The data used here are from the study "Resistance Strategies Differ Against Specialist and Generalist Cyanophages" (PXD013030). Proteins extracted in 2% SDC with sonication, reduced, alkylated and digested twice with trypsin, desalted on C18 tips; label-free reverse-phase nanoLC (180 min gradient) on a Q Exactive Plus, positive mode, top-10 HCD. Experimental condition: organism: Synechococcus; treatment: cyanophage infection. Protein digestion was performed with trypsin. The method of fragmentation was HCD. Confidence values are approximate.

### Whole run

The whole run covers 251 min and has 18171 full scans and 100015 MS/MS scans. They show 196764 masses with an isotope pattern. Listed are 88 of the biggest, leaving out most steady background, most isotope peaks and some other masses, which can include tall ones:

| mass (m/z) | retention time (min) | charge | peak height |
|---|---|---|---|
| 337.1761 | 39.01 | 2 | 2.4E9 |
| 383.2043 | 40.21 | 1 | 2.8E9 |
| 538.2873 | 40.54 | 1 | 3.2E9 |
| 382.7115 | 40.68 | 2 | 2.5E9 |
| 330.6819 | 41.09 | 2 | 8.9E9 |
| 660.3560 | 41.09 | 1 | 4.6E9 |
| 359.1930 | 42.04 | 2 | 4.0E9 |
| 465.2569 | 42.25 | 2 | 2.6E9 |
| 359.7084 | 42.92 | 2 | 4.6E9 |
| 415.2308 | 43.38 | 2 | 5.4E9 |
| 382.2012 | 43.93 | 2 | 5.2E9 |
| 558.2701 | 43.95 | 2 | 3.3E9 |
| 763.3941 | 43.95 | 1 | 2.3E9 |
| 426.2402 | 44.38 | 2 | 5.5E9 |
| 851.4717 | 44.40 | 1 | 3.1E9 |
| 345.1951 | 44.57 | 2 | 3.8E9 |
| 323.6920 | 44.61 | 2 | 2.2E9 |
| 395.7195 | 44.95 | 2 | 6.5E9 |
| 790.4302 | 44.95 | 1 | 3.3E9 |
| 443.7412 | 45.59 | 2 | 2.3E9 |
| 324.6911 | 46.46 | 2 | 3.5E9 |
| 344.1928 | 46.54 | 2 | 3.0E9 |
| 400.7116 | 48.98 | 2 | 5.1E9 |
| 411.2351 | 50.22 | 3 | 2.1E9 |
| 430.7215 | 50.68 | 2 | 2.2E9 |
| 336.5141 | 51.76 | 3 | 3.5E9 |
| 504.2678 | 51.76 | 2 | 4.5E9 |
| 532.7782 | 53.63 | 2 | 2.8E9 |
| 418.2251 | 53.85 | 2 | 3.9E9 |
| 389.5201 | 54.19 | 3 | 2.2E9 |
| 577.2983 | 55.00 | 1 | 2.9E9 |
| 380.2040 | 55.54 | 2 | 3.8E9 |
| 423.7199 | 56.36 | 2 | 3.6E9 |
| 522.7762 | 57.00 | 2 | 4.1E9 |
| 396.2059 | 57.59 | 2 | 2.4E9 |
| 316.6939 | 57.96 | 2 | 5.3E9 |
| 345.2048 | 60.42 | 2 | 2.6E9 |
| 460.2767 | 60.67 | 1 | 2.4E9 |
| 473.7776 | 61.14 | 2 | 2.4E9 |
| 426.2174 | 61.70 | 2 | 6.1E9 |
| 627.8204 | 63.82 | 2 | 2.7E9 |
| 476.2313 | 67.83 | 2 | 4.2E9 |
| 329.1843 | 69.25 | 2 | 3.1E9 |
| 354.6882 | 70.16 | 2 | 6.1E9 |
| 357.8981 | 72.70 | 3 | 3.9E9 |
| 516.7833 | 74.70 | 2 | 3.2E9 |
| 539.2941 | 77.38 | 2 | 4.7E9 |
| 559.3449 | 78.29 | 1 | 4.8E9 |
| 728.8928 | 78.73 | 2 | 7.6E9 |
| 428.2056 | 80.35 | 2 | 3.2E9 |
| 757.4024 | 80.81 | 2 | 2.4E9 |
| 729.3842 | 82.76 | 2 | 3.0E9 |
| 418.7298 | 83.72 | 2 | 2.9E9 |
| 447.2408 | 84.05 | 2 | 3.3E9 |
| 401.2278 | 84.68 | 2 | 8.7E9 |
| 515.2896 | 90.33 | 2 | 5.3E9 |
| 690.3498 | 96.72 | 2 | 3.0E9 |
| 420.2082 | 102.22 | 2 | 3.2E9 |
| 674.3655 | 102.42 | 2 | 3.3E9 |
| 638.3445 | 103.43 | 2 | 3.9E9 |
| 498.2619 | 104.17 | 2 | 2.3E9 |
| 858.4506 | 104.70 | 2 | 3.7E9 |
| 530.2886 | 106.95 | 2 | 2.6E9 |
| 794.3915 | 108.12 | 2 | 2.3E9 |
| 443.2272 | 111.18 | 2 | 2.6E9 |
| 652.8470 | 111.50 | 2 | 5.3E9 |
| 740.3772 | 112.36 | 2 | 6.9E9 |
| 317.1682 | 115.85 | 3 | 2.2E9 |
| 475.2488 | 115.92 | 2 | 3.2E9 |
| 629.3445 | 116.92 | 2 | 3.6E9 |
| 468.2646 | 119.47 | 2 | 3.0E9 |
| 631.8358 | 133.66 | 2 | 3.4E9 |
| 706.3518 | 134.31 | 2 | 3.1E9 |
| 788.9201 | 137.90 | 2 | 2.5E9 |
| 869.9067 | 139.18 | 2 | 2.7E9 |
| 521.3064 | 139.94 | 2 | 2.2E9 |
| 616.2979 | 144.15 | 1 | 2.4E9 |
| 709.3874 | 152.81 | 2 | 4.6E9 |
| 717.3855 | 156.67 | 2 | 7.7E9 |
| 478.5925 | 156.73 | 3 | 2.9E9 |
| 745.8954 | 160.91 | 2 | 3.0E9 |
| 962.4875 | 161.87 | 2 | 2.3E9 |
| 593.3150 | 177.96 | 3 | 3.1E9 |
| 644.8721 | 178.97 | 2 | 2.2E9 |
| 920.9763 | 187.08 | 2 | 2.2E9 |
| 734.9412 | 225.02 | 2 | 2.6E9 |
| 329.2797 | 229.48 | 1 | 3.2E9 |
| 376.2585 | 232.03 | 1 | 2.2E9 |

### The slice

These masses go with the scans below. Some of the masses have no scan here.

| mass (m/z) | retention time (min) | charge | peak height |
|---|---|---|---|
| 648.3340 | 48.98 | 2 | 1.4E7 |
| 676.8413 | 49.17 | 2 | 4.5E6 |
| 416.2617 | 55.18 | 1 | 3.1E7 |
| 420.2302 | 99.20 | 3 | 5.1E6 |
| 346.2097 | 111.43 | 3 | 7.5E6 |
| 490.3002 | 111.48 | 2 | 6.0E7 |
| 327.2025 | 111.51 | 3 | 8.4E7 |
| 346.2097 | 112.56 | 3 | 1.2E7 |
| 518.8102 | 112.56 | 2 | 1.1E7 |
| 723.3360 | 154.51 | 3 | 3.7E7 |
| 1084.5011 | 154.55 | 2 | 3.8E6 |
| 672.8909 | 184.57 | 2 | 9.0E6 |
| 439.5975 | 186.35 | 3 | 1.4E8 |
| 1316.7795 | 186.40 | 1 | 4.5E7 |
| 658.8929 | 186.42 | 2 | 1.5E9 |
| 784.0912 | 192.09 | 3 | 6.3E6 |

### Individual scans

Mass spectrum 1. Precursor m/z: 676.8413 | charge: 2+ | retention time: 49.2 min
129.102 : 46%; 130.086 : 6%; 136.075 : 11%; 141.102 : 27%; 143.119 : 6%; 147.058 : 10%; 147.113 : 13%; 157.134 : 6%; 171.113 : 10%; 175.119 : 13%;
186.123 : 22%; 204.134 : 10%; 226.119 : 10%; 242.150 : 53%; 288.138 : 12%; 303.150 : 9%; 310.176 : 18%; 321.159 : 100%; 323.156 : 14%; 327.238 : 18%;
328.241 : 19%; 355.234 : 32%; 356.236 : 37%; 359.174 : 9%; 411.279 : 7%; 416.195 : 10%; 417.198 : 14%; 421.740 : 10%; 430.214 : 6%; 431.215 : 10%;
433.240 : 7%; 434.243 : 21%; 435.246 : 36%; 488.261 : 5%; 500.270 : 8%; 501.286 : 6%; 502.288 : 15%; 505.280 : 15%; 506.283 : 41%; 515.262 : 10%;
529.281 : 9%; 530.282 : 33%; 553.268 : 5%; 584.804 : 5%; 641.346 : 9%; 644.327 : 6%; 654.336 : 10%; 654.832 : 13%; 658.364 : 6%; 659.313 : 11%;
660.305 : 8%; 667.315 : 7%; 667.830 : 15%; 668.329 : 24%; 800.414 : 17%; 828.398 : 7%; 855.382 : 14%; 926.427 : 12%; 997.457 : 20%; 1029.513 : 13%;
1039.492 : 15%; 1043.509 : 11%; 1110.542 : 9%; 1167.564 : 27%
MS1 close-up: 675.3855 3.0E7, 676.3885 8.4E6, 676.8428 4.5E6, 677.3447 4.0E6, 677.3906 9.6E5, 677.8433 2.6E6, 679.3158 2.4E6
Peak assignments:
y1-18: 129.102
y1-17: 130.086
immonium Y: 136.075
y1: 147.113
b1: 186.123
b2-17: 226.119
internal GLA: 242.150
y2: 310.176
precursor-17^2: 668.329
y7: 855.382
y8: 926.427
y9: 997.457
b10: 1043.509
y10: 1110.542
y11: 1167.564
Plausible peptides:
1. (cam)-KGLAASSQNEYK (prob. 0.70)
2. K(cam)GLAASSQNEYK (prob. 0.20)
Localization is not certain.

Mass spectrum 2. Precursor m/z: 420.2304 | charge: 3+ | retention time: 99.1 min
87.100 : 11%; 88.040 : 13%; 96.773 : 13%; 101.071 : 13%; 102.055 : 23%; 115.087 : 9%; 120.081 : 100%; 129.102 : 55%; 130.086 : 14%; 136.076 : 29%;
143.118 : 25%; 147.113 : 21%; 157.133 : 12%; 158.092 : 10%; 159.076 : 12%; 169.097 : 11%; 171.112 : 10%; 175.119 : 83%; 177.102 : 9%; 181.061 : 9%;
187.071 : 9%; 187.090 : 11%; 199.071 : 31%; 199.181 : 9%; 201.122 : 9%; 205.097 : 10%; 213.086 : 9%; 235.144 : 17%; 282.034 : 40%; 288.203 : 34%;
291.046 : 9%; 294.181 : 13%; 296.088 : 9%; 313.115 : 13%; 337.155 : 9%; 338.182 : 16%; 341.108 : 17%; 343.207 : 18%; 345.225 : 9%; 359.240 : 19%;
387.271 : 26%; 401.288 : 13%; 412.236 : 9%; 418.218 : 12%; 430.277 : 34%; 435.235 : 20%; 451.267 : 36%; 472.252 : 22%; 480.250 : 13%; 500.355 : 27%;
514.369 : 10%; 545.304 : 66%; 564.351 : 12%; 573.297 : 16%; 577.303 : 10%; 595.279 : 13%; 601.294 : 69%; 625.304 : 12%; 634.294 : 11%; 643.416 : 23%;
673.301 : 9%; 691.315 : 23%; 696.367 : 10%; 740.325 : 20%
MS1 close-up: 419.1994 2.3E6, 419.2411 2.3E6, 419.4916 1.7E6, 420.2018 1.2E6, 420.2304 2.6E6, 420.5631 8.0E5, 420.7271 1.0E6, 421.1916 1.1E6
Peak assignments:
immonium D: 88.040
immonium E: 102.055
y1-17: 158.092
y1: 175.119
y2: 288.203
b3: 343.207
y3: 359.240
y4: 430.277
b4: 472.252
y5: 545.304
a5: 573.297
b5: 601.294
b6-18: 696.367
Plausible peptides:
1. RSVEEIDAALR (prob. 0.99)

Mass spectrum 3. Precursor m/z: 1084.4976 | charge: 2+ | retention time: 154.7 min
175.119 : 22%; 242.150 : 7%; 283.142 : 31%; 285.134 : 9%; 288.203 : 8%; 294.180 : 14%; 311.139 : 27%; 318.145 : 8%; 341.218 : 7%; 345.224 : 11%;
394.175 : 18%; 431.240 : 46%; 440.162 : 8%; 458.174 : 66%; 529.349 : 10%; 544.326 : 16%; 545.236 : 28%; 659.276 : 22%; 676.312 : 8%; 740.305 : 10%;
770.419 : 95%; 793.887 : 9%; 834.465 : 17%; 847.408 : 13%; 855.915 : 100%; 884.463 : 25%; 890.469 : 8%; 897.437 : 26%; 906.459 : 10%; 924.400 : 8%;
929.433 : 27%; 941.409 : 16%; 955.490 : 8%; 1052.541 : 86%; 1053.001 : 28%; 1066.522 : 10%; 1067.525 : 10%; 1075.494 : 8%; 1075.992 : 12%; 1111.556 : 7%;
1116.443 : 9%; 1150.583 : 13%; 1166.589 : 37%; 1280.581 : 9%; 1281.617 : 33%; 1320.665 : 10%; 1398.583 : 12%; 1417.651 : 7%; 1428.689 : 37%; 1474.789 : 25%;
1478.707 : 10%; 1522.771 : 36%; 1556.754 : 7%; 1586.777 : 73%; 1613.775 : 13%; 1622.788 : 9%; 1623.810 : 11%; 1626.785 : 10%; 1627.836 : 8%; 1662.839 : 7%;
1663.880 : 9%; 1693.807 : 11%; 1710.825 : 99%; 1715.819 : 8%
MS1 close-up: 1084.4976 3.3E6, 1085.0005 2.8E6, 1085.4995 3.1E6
Peak assignments:
a2: 283.142
internal HF: 285.134
y2: 294.180
b2: 311.139
b3-64: 394.175
y3: 431.240
b3-18: 440.162
b3: 458.174
y4: 544.326
internal PGQFD: 545.236
internal PGQFDN: 659.276
b6-64: 676.312
b6: 740.305
y6: 770.419
y15-17^2: 847.408
y15^2: 855.915
y7: 884.463
y16-64^2: 897.437
y16^2: 929.433
y8: 955.490
y9: 1052.541
precursor-18^2: 1075.494
precursor-17^2: 1075.992
b9: 1116.443
y10: 1166.589
y11: 1281.617
b12: 1398.583
y12: 1428.689
y13: 1556.754
y14: 1613.775
y15-17: 1693.807
y15: 1710.825
Plausible peptides:
1. YFM(ox)PGQFDNPANPEIHFK (prob. 0.99)

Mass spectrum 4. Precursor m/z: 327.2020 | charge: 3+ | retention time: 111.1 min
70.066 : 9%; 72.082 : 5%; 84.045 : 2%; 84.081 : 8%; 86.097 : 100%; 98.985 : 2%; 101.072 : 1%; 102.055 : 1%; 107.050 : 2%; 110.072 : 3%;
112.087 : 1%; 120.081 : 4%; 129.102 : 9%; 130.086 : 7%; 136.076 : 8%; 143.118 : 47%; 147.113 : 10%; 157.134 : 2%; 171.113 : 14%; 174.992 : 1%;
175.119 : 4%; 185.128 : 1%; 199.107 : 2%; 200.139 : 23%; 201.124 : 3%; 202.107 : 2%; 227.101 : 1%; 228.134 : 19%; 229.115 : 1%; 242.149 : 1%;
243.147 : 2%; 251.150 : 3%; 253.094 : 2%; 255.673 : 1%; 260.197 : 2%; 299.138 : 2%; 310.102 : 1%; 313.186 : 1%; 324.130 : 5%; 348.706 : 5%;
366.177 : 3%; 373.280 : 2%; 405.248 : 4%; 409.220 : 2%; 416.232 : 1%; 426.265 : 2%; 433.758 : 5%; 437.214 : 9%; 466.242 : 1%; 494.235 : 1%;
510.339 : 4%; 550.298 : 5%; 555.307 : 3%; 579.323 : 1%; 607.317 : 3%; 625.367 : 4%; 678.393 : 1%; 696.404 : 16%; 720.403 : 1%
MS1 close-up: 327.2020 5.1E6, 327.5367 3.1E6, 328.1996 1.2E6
Peak assignments:
immonium K-17: 84.081
immonium L/I: 86.097
immonium H: 110.072
y1-18: 129.102
y1-17: 130.086
a2: 143.118
y1: 147.113
internal LA-28: 157.134
b2: 171.113
internal LA: 185.128
internal GLA: 242.149
internal HL: 251.150
internal DH: 253.094
y4^2: 255.673
y2: 260.197
y5^2: 313.186
internal ADH: 324.130
y6^2: 348.706
internal DHL: 366.177
y3: 373.280
y7^2: 405.248
y8^2: 433.758
internal LADH: 437.214
y4: 510.339
a6: 579.323
b6: 607.317
y5: 625.367
y6-18: 678.393
y6: 696.404
b7: 720.403
Plausible peptides:
1. LGLADHLIK (prob. 0.99)

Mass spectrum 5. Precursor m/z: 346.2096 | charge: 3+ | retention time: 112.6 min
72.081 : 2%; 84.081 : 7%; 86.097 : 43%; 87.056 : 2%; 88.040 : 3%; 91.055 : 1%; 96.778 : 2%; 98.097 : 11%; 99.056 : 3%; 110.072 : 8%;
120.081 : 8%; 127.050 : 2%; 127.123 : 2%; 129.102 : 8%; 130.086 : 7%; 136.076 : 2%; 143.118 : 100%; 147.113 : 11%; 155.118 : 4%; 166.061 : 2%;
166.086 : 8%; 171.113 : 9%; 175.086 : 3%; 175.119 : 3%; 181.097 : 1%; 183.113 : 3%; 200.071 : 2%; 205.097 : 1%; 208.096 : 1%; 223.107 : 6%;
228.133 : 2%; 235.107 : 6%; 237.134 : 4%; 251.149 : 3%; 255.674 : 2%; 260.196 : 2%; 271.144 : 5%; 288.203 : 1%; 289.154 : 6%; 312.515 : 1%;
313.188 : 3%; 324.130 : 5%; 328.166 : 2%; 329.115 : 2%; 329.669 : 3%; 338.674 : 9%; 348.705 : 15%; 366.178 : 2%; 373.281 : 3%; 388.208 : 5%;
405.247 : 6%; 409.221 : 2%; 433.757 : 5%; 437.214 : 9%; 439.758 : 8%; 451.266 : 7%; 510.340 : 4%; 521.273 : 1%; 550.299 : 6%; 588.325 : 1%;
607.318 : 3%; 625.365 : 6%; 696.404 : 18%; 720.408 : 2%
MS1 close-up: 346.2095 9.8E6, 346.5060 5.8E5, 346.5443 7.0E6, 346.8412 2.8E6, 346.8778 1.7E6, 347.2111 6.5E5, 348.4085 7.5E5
Against scan 4, this peptide measures about 57.02 Da heavier. Recurring here: scan 4's y4, y4^2, y5, y5^2, y6, y6^2, y7^2 and y8^2. Shifted by that mass: scan 4's b2 to 228.133.
Peak assignments:
immonium K-17: 84.081
immonium L/I: 86.097
immonium D: 88.040
immonium H: 110.072
y1-18: 129.102
y1-17: 130.086
a1: 143.118
y1: 147.113
b1: 171.113
b2: 228.133
internal HL: 251.149
y4^2: 255.674
y2: 260.196
y5^2: 313.188
internal ADH: 324.130
y6^2: 348.705
internal DHL: 366.178
y3: 373.281
y7^2: 405.247
y8^2: 433.757
internal LADH: 437.214
y4: 510.340
y5: 625.365
y6: 696.404
Plausible peptides:
1. (cam)-LGLADHLIK (prob. 0.85)

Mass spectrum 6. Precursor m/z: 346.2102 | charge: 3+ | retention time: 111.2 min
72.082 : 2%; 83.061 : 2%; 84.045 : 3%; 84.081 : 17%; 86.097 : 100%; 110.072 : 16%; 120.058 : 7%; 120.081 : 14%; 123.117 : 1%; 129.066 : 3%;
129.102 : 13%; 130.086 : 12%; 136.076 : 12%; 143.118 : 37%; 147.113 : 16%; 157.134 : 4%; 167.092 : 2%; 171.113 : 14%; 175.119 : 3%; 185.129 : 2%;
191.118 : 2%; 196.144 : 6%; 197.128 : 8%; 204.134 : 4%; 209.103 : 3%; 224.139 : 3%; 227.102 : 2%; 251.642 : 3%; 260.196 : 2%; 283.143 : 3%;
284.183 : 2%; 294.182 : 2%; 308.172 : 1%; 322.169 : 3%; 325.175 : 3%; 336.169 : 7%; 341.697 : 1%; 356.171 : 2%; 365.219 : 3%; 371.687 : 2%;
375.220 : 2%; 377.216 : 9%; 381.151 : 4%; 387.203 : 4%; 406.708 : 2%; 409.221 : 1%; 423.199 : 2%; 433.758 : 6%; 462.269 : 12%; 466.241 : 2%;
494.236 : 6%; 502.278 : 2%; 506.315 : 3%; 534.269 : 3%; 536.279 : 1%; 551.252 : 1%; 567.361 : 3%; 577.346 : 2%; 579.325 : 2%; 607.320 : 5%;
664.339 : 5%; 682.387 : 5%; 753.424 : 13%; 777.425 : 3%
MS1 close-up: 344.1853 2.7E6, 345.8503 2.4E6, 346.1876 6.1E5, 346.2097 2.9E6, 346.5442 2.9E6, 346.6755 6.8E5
Compared with scan 4, this peptide measures about 57.02 Da heavier. Shared peaks include that scan's b2, y1 and y2. Shifted by that mass, divided by the ion's charge: that scan's b6 to 664.339, b7 to 777.425, y4 to 567.361, y4^2 to 284.183, y5 to 682.387.
Peak assignments:
immonium K-17: 84.081
immonium L/I: 86.097
immonium H: 110.072
y1-18: 129.102
y1-17: 130.086
a2: 143.118
y1: 147.113
internal LA-28: 157.134
b2: 171.113
internal LA: 185.129
y2: 260.196
y4^2: 284.183
internal H(cam)L: 308.172
y5^2: 341.697
y6^2: 377.216
internal ADH(cam): 381.151
internal DH(cam)L: 423.199
y7^2: 433.758
y8^2: 462.269
internal LADH(cam): 494.236
internal DH(cam)LI: 536.279
y4: 567.361
b6: 664.339
y5: 682.387
y6: 753.424
b7: 777.425
Plausible peptides:
1. LGLADH(cam)LIK (prob. 0.75)

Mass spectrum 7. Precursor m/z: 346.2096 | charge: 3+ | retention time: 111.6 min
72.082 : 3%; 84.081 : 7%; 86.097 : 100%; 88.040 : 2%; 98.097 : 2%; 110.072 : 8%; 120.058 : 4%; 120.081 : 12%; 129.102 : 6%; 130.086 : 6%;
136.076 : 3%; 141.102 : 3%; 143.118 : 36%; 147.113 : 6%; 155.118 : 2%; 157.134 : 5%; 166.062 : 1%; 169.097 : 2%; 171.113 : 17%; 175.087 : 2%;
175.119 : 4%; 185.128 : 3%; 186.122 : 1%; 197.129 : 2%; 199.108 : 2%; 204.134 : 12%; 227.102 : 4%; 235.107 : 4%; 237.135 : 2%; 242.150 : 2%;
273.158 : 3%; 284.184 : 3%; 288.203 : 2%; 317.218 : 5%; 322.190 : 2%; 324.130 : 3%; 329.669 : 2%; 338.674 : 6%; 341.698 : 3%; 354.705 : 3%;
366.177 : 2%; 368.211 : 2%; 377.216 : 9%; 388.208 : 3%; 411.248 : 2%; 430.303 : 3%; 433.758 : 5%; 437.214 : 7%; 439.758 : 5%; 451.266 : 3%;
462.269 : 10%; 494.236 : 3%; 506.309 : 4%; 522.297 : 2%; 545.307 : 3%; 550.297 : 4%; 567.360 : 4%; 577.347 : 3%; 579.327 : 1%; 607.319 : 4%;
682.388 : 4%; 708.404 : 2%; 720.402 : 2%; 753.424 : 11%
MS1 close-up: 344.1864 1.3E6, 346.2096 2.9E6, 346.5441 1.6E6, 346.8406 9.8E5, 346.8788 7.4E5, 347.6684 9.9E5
Peak assignments: none made
Plausible peptides: none found

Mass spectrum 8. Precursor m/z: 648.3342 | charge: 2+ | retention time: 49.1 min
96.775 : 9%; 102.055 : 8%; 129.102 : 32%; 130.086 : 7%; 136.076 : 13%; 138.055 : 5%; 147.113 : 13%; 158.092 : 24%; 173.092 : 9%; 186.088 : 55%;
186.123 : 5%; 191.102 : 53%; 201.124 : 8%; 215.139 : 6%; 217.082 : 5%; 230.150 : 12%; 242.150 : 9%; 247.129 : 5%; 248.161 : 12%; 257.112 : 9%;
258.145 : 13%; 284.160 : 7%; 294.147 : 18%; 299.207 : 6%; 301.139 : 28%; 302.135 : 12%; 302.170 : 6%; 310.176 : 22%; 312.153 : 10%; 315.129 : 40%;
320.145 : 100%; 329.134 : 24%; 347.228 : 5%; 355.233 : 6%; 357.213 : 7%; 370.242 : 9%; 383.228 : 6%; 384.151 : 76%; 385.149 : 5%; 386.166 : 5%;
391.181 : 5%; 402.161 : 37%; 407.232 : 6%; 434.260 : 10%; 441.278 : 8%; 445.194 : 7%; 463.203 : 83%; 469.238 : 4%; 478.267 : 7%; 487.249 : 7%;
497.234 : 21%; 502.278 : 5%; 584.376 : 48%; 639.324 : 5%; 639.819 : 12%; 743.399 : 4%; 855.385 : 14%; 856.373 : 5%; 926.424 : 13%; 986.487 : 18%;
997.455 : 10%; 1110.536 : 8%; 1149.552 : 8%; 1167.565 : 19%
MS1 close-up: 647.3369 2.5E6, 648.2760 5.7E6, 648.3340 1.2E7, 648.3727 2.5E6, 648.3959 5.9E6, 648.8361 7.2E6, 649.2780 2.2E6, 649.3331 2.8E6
Peak assignments:
immonium E: 102.055
y1-18: 129.102
y1-17: 130.086
immonium Y: 136.076
y1: 147.113
b2: 186.123
b3: 299.207
y2: 310.176
b4: 370.242
b5: 441.278
precursor-18^2: 639.324
precursor-17^2: 639.819
b8: 743.399
y7: 855.385
y8: 926.424
b10: 986.487
y9: 997.455
y10: 1110.536
b11: 1149.552
y11: 1167.565
Plausible peptides:
1. KGLAASSQNEYK (prob. 0.99)

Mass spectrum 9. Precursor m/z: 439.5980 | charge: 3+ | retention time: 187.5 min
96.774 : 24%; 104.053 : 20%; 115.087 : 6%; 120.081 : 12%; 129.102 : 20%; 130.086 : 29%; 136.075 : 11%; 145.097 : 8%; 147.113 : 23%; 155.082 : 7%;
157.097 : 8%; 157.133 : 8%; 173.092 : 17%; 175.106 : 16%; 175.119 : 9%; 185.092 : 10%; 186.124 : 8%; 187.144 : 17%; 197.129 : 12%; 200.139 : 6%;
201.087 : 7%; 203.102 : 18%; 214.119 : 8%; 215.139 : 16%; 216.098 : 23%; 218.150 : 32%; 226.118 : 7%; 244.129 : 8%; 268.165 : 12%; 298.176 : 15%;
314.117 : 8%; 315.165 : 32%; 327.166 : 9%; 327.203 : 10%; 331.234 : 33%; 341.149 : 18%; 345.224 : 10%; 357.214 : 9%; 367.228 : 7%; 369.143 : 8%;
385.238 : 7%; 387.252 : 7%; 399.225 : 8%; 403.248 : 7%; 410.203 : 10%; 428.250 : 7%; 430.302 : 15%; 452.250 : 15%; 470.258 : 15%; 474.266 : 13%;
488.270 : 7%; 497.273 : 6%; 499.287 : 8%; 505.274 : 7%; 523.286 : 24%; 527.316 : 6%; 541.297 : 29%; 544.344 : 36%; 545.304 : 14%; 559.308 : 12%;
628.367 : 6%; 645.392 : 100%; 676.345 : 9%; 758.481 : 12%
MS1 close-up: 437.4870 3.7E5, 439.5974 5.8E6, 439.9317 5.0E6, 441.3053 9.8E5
Peak assignments:
y1-18: 129.102
y1-17: 130.086
internal TA-28: 145.097
y1: 147.113
internal TA-18: 155.082
internal TA: 173.092
a2: 175.106
b2-18: 185.092
internal NV-28: 186.124
internal TL-28: 187.144
internal TL-18: 197.129
y2-18: 200.139
b2: 203.102
internal NV: 214.119
internal TL: 215.139
internal TN: 216.098
y2: 218.150
internal TAA-18: 226.118
internal TAA: 244.129
b3-18: 298.176
internal TNV: 315.165
internal NVL: 327.203
y3: 331.234
internal LTAA: 357.214
b4-18: 399.225
internal ITNV: 428.250
y4: 430.302
b5-18: 470.258
b5: 488.270
y5-17: 527.316
b6-18: 541.297
y5: 544.344
b6: 559.308
y6-17: 628.367
y6: 645.392
y7: 758.481
Plausible peptides:
1. TTLTAAITNVLAK (prob. 0.99)

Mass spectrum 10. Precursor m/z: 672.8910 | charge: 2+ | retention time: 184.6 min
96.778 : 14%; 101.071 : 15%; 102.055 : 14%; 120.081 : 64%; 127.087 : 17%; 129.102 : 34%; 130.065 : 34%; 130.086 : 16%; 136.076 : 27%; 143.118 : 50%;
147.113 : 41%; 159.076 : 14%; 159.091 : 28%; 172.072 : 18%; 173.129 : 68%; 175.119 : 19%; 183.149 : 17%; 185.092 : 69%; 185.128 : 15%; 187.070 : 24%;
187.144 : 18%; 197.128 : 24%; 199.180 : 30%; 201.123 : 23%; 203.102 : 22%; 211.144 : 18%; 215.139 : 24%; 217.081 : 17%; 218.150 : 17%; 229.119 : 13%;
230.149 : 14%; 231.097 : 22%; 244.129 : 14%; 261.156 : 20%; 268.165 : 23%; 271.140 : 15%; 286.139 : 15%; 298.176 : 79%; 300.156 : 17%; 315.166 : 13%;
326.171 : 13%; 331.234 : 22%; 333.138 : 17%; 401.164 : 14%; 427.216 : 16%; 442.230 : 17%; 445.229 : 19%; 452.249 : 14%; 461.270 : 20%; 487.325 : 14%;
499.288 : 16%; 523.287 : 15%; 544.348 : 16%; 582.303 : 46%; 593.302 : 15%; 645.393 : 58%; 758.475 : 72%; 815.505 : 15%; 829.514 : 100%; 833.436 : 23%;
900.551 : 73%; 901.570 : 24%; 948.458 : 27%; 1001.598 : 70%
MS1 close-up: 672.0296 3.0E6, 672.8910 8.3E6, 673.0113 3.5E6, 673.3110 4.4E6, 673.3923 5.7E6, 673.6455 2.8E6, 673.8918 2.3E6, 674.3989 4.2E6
Peak assignments:
y1-18: 129.102
y1-17: 130.086
y1: 147.113
y2-17: 201.123
a2: 203.102
y2: 218.150
b2: 231.097
internal TAA: 244.129
internal TNV: 315.166
b3-18: 326.171
y3: 331.234
b4-18: 427.216
b4: 445.229
y5: 544.348
y6: 645.393
y7: 758.475
y8: 829.514
y9: 900.551
y10: 1001.598
Plausible peptides:
1. TT(fo)LTAAITNVLAK (prob. 0.35)
2. T(fo)TLTAAITNVLAK (prob. 0.25)
3. (fo)-TTLTAAITNVLAK (prob. 0.10)
Localization is not certain.

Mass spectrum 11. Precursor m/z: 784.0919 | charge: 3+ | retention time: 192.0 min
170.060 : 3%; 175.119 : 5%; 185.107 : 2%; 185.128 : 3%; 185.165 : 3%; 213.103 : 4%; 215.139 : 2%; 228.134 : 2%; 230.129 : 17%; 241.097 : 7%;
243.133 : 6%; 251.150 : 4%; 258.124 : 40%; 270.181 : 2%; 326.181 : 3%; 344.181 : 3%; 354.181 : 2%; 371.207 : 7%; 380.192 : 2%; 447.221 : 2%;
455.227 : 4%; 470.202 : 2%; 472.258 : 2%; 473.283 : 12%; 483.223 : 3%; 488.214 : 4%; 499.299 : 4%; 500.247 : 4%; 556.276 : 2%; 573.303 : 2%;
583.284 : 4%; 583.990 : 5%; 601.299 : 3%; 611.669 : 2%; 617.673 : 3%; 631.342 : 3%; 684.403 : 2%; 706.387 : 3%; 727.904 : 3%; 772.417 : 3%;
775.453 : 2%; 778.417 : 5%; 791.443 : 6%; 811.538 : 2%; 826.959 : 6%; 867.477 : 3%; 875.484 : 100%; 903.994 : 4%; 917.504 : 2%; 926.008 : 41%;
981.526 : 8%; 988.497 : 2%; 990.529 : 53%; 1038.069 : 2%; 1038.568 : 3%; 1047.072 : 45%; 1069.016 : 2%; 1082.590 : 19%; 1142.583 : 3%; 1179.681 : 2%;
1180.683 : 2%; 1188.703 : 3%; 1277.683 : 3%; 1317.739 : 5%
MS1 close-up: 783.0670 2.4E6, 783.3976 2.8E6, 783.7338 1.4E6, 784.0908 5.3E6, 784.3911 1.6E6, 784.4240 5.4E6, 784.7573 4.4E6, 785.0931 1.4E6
Peak assignments:
y1: 175.119
internal AI: 185.128
internal IE-28: 215.139
a2: 230.129
internal IE: 243.133
b2: 258.124
internal IET: 344.181
b3: 371.207
a4: 472.258
y4: 473.283
b4: 500.247
a5: 573.303
b5-18: 583.284
b5: 601.299
y12^2: 706.387
precursor-17^3: 778.417
y14^2: 791.443
y15^2: 826.959
y16^2: 875.484
y17^2: 926.008
y18-18^2: 981.526
y18^2: 990.529
y19-18^2: 1038.069
y19-17^2: 1038.568
y19^2: 1047.072
y20^2: 1082.590
y10: 1142.583
Plausible peptides:
1. WAIETPAGLIRPELQSDGQLR (prob. 0.99)

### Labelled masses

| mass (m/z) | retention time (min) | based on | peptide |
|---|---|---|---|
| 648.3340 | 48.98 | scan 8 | KGLAASSQNEYK |
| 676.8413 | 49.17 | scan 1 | (cam)-KGLAASSQNEYK (site uncertain) |
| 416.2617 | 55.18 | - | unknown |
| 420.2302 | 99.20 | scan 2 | RSVEEIDAALR |
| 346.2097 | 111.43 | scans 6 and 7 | LGLADH(cam)LIK (uncertain) |
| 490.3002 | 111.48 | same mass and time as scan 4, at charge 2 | LGLADHLIK |
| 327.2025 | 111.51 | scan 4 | LGLADHLIK |
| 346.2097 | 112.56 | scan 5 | (cam)-LGLADHLIK |
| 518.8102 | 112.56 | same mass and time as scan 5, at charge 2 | (cam)-LGLADHLIK |
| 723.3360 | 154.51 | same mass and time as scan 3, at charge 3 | YFM(ox)PGQFDNPANPEIHFK |
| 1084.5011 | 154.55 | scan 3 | YFM(ox)PGQFDNPANPEIHFK |
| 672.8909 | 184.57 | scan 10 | TT(fo)LTAAITNVLAK (only a guess) |
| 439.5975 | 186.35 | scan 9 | TTLTAAITNVLAK |
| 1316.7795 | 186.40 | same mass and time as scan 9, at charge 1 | TTLTAAITNVLAK |
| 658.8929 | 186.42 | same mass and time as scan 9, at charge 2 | TTLTAAITNVLAK |
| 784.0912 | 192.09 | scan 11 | WAIETPAGLIRPELQSDGQLR |